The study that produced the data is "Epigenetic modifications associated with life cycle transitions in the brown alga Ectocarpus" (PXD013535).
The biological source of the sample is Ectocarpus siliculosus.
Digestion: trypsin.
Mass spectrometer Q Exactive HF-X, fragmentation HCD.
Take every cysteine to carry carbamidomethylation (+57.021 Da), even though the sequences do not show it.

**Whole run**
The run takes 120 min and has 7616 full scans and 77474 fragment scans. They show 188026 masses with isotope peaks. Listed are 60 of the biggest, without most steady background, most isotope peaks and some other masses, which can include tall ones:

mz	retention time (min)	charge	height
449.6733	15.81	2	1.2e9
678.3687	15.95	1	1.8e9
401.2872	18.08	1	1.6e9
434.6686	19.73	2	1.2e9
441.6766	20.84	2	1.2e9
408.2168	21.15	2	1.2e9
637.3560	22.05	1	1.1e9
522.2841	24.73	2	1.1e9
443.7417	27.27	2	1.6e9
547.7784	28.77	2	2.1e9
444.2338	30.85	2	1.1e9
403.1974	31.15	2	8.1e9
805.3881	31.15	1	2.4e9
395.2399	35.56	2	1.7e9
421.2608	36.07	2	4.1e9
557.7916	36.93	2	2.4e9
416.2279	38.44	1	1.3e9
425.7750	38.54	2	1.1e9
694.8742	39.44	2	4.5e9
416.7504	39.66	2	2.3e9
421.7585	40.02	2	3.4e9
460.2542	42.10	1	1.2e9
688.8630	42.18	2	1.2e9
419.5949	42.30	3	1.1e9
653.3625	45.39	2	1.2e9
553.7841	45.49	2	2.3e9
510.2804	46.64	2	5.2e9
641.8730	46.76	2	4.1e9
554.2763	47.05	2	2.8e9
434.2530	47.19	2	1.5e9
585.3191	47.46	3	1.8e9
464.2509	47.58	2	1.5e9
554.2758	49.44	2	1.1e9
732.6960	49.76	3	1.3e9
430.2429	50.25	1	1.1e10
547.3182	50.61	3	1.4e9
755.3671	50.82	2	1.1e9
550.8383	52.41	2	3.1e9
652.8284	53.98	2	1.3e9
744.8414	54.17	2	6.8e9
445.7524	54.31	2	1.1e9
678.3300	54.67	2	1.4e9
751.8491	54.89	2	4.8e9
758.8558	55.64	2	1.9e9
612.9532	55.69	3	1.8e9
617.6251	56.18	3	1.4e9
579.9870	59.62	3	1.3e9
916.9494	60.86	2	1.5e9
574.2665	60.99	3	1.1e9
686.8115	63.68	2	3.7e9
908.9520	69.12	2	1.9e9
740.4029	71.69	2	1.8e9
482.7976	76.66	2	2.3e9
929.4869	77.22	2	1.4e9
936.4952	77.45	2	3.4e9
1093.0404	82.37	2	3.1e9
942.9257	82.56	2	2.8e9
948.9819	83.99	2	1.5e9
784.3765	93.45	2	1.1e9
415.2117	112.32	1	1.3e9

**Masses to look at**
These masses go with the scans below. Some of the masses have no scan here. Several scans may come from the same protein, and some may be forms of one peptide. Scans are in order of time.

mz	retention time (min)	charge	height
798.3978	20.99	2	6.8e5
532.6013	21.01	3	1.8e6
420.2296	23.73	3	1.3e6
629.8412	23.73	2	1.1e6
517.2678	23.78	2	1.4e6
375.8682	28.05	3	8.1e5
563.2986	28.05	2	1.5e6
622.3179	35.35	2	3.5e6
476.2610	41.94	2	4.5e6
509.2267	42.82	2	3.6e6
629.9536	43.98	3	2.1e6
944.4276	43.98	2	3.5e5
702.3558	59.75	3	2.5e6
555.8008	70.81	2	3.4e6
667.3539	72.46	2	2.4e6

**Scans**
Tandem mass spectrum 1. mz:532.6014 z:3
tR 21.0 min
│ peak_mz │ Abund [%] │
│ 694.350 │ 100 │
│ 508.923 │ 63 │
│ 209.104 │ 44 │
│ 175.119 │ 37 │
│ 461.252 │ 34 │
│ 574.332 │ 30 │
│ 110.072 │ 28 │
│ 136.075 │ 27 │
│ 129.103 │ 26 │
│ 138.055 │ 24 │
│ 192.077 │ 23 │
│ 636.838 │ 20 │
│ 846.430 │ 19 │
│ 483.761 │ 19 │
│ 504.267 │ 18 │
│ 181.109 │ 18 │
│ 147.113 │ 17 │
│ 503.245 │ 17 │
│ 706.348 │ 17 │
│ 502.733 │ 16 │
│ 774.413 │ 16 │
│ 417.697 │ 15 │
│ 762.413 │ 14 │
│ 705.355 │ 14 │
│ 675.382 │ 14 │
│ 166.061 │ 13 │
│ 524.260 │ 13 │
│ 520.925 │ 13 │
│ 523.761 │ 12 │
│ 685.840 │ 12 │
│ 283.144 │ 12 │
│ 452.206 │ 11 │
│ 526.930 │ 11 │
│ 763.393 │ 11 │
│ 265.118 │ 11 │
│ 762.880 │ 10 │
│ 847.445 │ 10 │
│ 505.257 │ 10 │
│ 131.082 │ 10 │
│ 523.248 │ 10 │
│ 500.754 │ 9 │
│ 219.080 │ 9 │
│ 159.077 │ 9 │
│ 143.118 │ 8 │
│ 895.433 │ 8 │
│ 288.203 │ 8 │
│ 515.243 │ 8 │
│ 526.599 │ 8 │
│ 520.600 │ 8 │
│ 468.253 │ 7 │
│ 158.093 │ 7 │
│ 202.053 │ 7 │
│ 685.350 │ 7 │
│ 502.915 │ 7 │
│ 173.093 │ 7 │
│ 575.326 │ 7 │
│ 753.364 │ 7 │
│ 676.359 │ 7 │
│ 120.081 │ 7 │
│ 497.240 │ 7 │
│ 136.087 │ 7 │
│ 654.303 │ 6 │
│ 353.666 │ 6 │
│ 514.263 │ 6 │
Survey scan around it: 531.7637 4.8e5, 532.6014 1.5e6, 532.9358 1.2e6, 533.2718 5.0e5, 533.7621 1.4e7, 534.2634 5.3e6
Fragment annotation:
175.119  y1
461.252  y4
574.332  y5
675.382  y6
762.413  y7
636.838  y11++
694.350  y12++
762.880  y13++
508.923  y13+++
209.104  b2
353.666  b6++
417.697  b7++
158.093  y1-NH3
685.350  y12-H2O++
685.840  y12-NH3++
452.206  b8-H2O++
502.733  b9-H2O++
181.109  a2
526.599  precursor-H2O+++
526.930  precursor-NH3+++
110.072  immonium H
Rank 1: AHDRPEQSTLSQAR
Assignment confidence: firm

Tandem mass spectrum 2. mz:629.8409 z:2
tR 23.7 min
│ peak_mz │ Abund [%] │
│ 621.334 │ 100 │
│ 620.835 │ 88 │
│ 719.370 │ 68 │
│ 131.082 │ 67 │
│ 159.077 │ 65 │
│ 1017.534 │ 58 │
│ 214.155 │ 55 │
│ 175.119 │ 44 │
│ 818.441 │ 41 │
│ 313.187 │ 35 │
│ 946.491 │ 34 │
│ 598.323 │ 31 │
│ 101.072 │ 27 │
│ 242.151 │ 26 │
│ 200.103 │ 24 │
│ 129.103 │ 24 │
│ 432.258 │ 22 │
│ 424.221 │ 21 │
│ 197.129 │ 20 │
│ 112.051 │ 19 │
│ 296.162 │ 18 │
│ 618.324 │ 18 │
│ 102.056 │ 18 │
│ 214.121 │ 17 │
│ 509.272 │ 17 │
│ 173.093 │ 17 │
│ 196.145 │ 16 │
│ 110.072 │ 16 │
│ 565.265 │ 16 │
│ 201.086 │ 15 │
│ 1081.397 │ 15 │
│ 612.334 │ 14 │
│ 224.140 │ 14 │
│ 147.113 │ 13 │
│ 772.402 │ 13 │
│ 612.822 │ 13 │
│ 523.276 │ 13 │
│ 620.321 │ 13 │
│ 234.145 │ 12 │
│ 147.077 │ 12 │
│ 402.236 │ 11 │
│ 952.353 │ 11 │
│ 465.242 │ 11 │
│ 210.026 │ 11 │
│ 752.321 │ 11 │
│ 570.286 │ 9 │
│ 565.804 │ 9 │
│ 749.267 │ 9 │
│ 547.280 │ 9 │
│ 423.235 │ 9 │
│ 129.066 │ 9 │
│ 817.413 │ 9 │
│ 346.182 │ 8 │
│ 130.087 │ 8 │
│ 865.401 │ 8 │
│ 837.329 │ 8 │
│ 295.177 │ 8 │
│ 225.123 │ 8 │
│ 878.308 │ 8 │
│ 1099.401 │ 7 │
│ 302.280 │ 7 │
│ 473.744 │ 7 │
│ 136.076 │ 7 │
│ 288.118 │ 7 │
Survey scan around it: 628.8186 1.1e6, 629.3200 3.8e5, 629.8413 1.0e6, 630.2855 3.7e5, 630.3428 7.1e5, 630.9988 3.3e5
Fragment annotation:
175.119  y1
432.258  y3
547.280  y4
618.324  y5
719.370  y6
818.441  y7
946.491  y8
1017.534  y9
509.272  y9++
242.151  b2
313.187  b3
465.242  y8-NH3++
224.140  b2-H2O
225.123  b2-NH3
295.177  b3-H2O
296.162  b3-NH3
423.235  b4-H2O
424.221  b4-NH3
101.072  a1
214.155  a2
620.835  precursor-H2O++
621.334  precursor-NH3++
173.093  TA internal
200.103  AQ internal
288.118  TAD internal
102.056  immonium E
Rank 1: QLAQVTADKER
Assignment confidence: firm

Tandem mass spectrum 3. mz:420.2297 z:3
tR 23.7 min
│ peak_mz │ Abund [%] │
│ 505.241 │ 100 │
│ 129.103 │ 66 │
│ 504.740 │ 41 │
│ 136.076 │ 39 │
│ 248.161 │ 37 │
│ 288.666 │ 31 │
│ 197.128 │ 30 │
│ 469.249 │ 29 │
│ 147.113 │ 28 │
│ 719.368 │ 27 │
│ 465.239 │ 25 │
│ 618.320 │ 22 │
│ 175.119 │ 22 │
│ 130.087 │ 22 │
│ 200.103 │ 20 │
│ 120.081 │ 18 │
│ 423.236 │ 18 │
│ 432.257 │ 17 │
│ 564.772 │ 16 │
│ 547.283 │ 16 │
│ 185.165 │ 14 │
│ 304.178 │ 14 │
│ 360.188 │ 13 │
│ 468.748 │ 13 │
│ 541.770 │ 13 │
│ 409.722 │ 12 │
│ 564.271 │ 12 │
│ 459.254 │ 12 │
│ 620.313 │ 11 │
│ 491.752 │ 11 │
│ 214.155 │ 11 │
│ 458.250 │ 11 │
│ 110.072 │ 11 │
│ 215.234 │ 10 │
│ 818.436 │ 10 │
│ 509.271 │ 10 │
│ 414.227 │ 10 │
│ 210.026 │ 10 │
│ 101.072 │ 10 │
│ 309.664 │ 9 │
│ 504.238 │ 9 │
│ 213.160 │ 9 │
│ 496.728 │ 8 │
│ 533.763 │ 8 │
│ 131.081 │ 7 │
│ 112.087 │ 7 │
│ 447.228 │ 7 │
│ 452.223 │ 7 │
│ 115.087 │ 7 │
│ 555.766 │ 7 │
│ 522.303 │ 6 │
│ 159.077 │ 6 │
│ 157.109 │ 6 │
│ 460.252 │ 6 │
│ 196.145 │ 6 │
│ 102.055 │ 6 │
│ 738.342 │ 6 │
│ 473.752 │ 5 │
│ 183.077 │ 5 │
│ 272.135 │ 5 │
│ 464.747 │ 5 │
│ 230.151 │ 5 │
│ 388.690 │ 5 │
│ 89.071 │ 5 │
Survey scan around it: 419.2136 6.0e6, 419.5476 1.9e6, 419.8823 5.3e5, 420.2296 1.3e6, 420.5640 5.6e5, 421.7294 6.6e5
Same neutral mass as scan 2, in a different charge state and at about the same time. Recurring here: that scan's y1, y3, y4, y5, y6, y7 and y9++.
Fragment annotation:
175.119  y1
432.257  y3
547.283  y4
618.320  y5
309.664  y5++
719.368  y6
360.188  y6++
818.436  y7
409.722  y7++
473.752  y8++
509.271  y9++
157.109  y1-H2O
464.747  y8-H2O++
465.239  y8-NH3++
423.236  b4-H2O
522.303  b5-H2O
101.072  a1
214.155  a2
414.227  precursor-H2O+++
102.055  immonium E
112.087  immonium R-NH3
Rank 1: QLAQVTADKER
Assignment confidence: firm

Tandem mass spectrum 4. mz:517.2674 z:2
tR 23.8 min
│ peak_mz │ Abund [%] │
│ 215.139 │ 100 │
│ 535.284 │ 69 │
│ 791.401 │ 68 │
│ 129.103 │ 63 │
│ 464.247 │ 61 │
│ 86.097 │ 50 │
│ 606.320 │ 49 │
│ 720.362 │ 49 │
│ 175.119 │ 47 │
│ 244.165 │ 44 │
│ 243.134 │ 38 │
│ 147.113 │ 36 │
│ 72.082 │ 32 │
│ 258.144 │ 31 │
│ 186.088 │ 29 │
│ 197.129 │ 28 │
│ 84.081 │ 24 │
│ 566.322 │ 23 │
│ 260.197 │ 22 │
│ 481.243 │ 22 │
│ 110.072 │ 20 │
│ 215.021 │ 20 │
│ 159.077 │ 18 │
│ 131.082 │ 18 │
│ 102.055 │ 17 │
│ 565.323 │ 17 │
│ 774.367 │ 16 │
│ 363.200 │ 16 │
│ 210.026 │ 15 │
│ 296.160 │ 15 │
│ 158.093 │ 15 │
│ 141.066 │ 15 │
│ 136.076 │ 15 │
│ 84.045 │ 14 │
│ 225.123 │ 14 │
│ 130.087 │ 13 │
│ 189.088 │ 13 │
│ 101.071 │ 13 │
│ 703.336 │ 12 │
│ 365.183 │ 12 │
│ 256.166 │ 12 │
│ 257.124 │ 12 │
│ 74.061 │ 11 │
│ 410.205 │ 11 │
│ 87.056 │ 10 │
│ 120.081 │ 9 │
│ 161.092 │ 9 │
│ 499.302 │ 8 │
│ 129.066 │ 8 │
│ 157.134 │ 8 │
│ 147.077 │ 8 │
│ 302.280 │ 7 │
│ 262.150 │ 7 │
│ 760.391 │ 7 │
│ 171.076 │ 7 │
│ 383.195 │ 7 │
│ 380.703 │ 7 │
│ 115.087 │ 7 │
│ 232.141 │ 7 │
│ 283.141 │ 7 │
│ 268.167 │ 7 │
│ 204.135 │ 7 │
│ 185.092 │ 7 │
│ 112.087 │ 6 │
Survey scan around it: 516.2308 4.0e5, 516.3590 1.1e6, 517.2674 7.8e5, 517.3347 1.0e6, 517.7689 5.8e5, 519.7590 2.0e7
Fragment annotation:
175.119  y1
262.150  y2
363.200  y3
464.247  y4
535.284  y5
606.320  y6
720.362  y7
791.401  y8
243.134  b2
158.093  y1-NH3
703.336  y7-NH3
774.367  y8-NH3
225.123  b2-H2O
296.160  b3-H2O
410.205  b4-H2O
481.243  b5-H2O
102.055  a1
215.139  a2
161.092  TS-CO internal
171.076  TS-H2O internal
186.088  AN internal
189.088  TS internal
257.124  ANA internal
74.061  immonium T
84.045  immonium E-H2O
86.097  immonium L/I
87.056  immonium N
112.087  immonium R-NH3
Rank 1: ELANAATTSR
Assignment confidence: firm

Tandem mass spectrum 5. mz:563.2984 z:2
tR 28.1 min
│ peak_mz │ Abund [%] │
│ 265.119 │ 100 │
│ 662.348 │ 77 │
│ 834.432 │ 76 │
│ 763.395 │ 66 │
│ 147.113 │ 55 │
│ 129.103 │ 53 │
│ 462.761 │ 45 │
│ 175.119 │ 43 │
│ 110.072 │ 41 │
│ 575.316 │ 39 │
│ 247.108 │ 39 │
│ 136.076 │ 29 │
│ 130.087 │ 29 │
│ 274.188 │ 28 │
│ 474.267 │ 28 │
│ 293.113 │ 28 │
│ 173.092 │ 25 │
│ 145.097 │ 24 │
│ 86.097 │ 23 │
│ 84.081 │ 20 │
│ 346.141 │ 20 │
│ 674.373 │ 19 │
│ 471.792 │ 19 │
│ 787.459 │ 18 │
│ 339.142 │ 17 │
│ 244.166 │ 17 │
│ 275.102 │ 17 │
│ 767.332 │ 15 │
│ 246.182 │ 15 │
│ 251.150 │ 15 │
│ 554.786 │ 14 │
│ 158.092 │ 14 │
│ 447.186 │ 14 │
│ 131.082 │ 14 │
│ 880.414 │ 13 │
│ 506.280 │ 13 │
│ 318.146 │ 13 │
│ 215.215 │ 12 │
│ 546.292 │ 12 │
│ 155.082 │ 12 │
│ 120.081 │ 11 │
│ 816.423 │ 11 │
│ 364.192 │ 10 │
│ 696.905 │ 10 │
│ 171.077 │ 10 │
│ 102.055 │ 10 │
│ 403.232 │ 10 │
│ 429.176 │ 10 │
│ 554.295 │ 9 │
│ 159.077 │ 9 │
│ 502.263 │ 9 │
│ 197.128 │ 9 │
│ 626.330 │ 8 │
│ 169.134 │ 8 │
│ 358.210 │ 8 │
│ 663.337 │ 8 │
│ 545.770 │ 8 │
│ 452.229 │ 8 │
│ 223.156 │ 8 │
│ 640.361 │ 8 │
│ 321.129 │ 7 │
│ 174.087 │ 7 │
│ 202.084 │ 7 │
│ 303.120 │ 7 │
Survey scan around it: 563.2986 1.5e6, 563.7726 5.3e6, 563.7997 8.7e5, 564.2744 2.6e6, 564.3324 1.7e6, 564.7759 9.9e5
Fragment annotation:
147.113  y1
246.182  y2
674.373  y6
787.459  y7
462.761  y8++
506.280  y9++
202.084  b2
339.142  b3
452.229  b4
767.332  b7
880.414  b8
129.103  y1-H2O
130.087  y1-NH3
321.129  b3-H2O
174.087  a2
554.295  precursor-H2O++
554.786  precursor-NH3++
84.081  immonium K-NH3
86.097  immonium L/I
102.055  immonium E
110.072  immonium H
Rank 1: NSHLEGELVK
Assignment confidence: firm
Apparently also in the isolation window: EYATSTAEVR [z=2] - y1 175.119, y2 274.188, b2 293.113, y3 403.232, y4 474.267, y5 575.316, y6 662.348, y7 763.395, y8 834.432

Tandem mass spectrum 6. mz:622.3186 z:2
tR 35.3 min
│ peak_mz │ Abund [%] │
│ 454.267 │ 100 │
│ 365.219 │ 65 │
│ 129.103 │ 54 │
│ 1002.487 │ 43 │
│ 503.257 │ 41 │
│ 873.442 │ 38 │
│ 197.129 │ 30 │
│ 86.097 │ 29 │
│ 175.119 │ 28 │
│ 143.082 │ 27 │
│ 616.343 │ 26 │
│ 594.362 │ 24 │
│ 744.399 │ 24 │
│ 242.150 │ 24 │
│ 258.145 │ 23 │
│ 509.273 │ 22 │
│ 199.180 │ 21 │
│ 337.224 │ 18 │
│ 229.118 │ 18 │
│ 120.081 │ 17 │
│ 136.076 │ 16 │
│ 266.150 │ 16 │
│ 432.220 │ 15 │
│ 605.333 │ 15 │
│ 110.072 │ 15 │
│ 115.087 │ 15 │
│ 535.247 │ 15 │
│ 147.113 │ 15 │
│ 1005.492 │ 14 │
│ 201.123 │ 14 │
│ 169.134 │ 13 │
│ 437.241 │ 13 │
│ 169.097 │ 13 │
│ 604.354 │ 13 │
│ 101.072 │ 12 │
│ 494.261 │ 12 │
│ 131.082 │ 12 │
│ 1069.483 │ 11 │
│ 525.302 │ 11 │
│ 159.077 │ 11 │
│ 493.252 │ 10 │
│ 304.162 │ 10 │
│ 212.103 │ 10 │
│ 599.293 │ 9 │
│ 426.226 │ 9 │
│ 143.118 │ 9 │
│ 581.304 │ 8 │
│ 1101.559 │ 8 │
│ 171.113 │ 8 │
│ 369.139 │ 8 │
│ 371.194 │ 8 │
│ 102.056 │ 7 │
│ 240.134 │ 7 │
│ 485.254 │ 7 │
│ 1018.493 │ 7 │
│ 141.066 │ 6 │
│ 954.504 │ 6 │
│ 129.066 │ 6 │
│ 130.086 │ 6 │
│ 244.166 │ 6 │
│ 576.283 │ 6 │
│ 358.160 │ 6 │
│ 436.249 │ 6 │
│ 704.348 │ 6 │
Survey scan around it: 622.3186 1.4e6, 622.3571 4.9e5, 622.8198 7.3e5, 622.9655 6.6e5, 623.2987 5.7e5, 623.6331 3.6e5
Fragment annotation:
175.119  y1
304.162  y2
432.220  y3
503.257  y4
616.343  y5
744.399  y6
873.442  y7
1002.487  y8
1101.559  y9
143.082  b2
242.150  b3
371.194  b4
115.087  a2
358.160  VEE internal
86.097  immonium L/I
101.072  immonium Q
102.056  immonium E
Rank 1: AAVEEQLAQER
Assignment confidence: firm

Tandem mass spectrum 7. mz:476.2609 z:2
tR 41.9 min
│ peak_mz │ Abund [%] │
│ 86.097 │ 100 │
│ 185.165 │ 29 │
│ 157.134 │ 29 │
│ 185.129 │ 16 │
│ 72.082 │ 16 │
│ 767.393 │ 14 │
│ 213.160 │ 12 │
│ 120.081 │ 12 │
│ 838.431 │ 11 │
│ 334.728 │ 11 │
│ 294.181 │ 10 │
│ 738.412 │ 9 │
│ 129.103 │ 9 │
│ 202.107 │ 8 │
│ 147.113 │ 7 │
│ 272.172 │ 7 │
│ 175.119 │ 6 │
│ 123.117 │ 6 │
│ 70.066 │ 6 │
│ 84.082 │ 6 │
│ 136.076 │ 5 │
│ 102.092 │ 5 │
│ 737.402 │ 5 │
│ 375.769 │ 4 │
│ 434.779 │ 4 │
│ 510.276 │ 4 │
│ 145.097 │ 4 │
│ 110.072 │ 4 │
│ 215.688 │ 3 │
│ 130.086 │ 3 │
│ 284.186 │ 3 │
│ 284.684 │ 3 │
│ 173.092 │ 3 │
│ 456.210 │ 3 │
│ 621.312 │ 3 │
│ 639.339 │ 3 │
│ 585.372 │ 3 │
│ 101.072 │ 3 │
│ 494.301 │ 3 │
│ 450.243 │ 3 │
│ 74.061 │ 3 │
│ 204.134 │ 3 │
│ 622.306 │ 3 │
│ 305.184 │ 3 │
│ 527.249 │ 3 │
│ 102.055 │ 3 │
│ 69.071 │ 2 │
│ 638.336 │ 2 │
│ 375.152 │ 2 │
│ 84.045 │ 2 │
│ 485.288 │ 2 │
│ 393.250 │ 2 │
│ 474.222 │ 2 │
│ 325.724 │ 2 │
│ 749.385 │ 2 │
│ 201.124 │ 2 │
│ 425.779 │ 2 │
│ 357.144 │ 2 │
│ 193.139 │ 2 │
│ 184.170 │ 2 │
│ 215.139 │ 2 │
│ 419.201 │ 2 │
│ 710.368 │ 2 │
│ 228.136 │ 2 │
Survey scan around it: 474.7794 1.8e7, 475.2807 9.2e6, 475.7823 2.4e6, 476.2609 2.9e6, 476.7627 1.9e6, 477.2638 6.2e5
Fragment annotation:
147.113  y1
294.181  y2
393.250  y3
494.301  y4
710.368  y6
767.393  y7
838.431  y8
185.129  b2
129.103  y1-H2O
130.086  y1-NH3
749.385  y7-H2O
157.134  a2
201.124  TV internal
375.152  GTDT internal
72.082  immonium V
74.061  immonium T
84.082  immonium K-NH3
86.097  immonium L/I
120.081  immonium F
Rank 1: IAGTDTVFK
Assignment confidence: firm

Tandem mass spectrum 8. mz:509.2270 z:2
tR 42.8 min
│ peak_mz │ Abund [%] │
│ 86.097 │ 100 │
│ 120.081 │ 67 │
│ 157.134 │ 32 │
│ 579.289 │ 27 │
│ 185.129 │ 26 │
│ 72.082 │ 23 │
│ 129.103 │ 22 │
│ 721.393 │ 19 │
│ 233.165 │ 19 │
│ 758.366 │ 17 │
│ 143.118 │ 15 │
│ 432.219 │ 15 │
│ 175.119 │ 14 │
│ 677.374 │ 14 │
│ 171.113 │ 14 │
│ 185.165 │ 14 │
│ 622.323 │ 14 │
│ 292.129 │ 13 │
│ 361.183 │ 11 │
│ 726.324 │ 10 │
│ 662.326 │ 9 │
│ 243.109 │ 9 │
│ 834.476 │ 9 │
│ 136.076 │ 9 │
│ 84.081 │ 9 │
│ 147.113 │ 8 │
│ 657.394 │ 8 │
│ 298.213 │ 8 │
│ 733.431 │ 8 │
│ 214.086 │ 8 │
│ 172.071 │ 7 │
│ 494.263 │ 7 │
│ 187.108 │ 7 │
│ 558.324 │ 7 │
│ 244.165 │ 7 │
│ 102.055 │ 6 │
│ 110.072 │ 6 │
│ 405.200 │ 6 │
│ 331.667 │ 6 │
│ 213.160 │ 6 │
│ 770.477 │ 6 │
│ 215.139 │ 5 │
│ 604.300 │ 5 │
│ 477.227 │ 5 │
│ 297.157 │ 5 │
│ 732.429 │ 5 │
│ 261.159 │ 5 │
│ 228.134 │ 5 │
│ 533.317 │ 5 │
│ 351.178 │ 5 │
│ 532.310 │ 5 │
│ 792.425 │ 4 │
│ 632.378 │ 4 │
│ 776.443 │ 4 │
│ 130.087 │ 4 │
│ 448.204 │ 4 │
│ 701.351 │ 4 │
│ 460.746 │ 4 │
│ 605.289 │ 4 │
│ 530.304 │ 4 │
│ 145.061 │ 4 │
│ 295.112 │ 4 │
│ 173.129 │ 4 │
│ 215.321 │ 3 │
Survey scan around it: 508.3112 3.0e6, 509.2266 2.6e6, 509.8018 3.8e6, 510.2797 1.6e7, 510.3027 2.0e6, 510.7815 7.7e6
Fragment annotation:
175.119  y1
361.183  y3
432.219  y4
579.289  y5
726.324  y6
145.061  b2
292.129  b3
662.326  y6-CH4SO
477.227  precursor-CH4SO++
102.055  immonium E
120.081  immonium F
Rank 1: SGFM[Oxidation]FAGER
Assignment confidence: firm

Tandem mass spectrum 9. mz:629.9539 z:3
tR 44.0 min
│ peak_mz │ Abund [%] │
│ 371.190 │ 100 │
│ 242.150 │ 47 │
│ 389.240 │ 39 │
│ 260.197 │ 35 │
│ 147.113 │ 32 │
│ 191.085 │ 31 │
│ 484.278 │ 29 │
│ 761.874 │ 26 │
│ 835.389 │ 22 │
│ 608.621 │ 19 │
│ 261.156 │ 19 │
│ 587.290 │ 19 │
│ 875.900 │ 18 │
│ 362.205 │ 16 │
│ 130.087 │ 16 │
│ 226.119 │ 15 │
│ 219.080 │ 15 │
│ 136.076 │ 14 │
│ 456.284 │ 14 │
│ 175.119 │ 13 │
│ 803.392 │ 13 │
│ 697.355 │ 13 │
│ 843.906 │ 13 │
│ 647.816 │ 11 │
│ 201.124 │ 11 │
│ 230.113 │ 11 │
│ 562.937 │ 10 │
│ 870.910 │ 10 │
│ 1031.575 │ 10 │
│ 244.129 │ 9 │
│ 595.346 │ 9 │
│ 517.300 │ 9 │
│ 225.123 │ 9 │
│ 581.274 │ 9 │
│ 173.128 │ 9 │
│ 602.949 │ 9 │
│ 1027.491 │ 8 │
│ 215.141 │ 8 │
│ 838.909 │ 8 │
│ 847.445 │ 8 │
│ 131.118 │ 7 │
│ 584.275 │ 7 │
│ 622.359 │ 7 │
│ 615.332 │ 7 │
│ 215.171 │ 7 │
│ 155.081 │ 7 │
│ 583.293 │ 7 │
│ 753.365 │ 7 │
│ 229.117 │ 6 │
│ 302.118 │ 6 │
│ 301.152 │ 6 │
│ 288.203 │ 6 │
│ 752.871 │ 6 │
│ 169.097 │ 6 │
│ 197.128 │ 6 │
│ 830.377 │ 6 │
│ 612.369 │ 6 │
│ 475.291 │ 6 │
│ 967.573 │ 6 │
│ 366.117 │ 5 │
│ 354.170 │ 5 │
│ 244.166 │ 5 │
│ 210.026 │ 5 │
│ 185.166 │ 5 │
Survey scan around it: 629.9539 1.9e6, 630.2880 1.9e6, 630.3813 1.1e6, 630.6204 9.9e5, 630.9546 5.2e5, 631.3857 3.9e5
Fragment annotation:
147.113  y1
261.156  y2
362.205  y3
475.291  y4
622.359  y5
583.293  y9++
647.816  y10++
697.355  y11++
761.874  y12++
835.389  y13++
870.910  y14++
219.080  b2
366.117  b3
130.087  y1-NH3
244.129  y2-NH3
752.871  y12-H2O++
753.365  y12-NH3++
803.392  y13-CH4SO++
838.909  y14-CH4SO++
155.081  b2-CH4SO
302.118  b3-CH4SO
191.085  a2
608.621  precursor-CH4SO+++
Rank 1: M[Oxidation]AM[Oxidation]EVEREEEFLTNK
Assignment confidence: firm

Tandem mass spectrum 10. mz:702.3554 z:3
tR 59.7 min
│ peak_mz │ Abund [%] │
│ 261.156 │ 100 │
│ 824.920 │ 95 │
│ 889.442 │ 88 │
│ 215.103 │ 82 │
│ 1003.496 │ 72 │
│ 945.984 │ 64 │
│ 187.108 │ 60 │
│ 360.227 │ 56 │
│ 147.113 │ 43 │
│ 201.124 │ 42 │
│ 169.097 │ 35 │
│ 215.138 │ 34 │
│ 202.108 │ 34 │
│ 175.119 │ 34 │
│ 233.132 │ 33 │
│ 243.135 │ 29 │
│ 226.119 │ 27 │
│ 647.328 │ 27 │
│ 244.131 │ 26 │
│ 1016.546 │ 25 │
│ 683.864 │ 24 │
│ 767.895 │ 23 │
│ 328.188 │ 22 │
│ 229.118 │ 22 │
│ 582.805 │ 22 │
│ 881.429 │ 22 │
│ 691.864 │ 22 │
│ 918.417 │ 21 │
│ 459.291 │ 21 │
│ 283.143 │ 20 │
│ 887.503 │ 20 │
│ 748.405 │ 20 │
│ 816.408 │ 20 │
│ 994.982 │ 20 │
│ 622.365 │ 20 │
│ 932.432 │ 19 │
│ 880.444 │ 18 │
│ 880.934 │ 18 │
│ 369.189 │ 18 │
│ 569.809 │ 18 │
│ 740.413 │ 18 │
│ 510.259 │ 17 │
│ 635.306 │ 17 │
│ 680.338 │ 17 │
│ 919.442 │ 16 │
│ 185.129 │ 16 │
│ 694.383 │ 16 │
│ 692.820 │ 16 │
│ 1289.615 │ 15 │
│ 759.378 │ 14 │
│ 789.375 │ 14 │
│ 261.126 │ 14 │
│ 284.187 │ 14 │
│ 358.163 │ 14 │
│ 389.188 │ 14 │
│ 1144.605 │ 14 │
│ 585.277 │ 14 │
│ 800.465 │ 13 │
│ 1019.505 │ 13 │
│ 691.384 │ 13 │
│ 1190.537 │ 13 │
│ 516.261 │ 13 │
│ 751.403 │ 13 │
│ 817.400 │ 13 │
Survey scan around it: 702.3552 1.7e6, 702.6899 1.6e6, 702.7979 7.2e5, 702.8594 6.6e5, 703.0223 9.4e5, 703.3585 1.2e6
Fragment annotation:
147.113  y1
261.156  y2
360.227  y3
459.291  y4
751.403  y6
582.805  y9++
647.328  y10++
767.895  y12++
824.920  y13++
889.442  y14++
945.984  y15++
1003.496  y16++
215.103  b2
328.188  b3
244.131  y2-NH3
759.378  y12-NH3++
816.408  y13-NH3++
880.444  y14-H2O++
880.934  y14-NH3++
994.982  y16-NH3++
187.108  a2
201.124  DL-CO internal
215.138  LE-CO internal
229.118  DL internal
243.135  LE internal
358.163  DLE internal
881.429  y14-NH3++ iso1
Rank 1: VDLENQLEREQEYVVNK
Assignment confidence: firm

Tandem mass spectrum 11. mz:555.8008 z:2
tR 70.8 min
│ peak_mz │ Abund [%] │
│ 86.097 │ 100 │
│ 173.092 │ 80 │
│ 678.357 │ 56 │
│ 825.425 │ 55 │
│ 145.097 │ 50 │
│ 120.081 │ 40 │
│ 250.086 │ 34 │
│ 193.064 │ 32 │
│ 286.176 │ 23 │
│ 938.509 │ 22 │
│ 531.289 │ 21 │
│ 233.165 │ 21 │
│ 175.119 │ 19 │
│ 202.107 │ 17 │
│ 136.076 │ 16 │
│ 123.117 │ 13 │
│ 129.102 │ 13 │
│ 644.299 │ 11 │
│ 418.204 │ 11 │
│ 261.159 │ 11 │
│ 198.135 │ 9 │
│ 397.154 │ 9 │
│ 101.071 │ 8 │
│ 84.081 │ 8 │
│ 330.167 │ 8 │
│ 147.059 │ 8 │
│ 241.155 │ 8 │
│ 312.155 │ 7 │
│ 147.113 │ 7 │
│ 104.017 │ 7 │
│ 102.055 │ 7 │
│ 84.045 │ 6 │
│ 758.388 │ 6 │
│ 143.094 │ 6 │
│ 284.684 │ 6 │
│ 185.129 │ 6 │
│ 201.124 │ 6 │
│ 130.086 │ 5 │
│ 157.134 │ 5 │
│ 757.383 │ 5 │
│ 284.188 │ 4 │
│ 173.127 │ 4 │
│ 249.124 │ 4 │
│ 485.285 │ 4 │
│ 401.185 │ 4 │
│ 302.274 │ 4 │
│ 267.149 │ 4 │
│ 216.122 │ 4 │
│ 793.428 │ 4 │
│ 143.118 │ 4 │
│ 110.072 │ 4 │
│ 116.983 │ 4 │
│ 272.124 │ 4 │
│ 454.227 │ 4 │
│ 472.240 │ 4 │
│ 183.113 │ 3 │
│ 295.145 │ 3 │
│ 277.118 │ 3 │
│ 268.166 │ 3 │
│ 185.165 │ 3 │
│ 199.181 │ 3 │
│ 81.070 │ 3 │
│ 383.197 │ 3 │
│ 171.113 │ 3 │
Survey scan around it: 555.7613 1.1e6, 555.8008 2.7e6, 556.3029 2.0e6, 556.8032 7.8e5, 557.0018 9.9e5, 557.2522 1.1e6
Fragment annotation:
175.119  y1
418.204  y3
531.289  y4
678.357  y5
825.425  y6
938.509  y7
173.092  b2
286.176  b3
268.166  b3-H2O
145.097  a2
157.134  AL-CO internal
185.129  AL internal
233.165  LF-CO internal
261.159  LF internal
267.149  FF-CO internal
295.145  FF internal
84.045  immonium E-H2O
86.097  immonium L/I
102.055  immonium E
120.081  immonium F
Rank 1: TALFFLNER
Assignment confidence: firm

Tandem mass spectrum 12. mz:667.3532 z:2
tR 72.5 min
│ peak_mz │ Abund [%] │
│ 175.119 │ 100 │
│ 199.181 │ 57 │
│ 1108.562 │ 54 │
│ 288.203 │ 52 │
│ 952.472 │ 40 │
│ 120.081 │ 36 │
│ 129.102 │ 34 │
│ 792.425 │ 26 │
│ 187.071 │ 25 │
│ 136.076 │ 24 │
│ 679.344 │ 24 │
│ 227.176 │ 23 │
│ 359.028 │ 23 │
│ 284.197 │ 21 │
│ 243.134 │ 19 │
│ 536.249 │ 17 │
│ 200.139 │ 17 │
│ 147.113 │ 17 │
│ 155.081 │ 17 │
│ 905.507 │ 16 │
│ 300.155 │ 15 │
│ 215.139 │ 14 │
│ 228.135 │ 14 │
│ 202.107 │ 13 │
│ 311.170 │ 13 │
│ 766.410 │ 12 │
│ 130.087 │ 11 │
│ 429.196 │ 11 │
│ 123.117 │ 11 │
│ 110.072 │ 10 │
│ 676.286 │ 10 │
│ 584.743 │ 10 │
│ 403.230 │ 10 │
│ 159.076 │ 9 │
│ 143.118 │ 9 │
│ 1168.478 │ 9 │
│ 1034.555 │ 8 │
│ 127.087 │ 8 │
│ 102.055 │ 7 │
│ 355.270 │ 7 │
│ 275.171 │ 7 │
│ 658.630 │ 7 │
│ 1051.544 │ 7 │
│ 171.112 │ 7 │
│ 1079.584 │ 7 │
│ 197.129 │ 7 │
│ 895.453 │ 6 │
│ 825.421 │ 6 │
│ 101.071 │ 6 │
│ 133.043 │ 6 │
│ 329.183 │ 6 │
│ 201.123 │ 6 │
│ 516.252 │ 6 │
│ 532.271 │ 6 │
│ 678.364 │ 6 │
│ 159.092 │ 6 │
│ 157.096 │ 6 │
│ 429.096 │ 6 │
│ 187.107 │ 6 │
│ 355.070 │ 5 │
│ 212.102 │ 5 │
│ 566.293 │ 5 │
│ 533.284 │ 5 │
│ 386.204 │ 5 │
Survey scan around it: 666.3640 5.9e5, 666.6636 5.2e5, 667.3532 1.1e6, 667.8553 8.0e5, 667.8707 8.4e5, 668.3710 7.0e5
Fragment annotation:
147.113  y1
275.171  y3
403.230  y4
532.271  y5
679.344  y6
792.425  y7
905.507  y8
1034.555  y9
187.071  b2
300.155  b3
429.196  b4
129.102  y1-H2O
130.087  y1-NH3
200.139  y2-H2O
201.123  y2-NH3
386.204  y4-NH3
159.076  a2
101.071  immonium Q
102.055  immonium E
120.081  immonium F
Rank 1: GELEILFEQGAK
Assignment confidence: firm
Apparently also in the isolation window: LIGVGESLYDLR [z=2] - y1 175.119, b2 227.176, b3 284.197, y2 288.203, y4 566.293, y6 766.410, y7 895.453, y8 952.472, y9 1051.544, y10 1108.562

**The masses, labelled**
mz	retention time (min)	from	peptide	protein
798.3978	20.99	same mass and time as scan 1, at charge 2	AHDRPEQSTLSQAR	Coiled-coil domain 6-like protein (D7FKD2)
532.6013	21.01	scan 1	AHDRPEQSTLSQAR	Coiled-coil domain 6-like protein (D7FKD2)
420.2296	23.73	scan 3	QLAQVTADKER	Coiled-coil domain 6-like protein (D7FKD2)
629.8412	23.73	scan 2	QLAQVTADKER	Coiled-coil domain 6-like protein (D7FKD2)
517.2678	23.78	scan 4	ELANAATTSR	Coiled-coil domain 6-like protein (D7FKD2)
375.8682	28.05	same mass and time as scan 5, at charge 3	NSHLEGELVK	Coiled-coil domain 6-like protein (D7FKD2)
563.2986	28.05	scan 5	NSHLEGELVK	Coiled-coil domain 6-like protein (D7FKD2)
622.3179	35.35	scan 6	AAVEEQLAQER	Coiled-coil domain 6-like protein (D7FKD2)
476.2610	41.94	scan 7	IAGTDTVFK	DUF2061 domain-containing protein (D8LRA7)
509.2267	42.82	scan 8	SGFM[Oxidation]FAGER	DUF2061 domain-containing protein (D8LRA7)
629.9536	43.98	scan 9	M[Oxidation]AM[Oxidation]EVEREEEFLTNK	Coiled-coil domain 6-like protein (D7FKD2)
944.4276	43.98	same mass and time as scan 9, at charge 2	M[Oxidation]AM[Oxidation]EVEREEEFLTNK	Coiled-coil domain 6-like protein (D7FKD2)
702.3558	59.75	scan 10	VDLENQLEREQEYVVNK	Coiled-coil domain 6-like protein (D7FKD2)
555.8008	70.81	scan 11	TALFFLNER	DUF2061 domain-containing protein (D8LRA7)
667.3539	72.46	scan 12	GELEILFEQGAK	Coiled-coil domain 6-like protein (D7FKD2)

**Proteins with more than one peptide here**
- Scans 1, 2, 3, 4, 5, 6, 9, 10 and 12: 8 peptides of Coiled-coil domain 6-like protein (Esi_0143_0045, D7FKD2). These scans cover residues 61-70, 148-164, 168-193, 206-216, 227-238, 251-264 and 275-284 of its 291 residues.
- Scans 7, 8 and 11: 3 peptides of DUF2061 domain-containing protein (Esi_0064_0057, D8LRA7). These scans cover residues 166-174 and 225-242 of its 259 residues.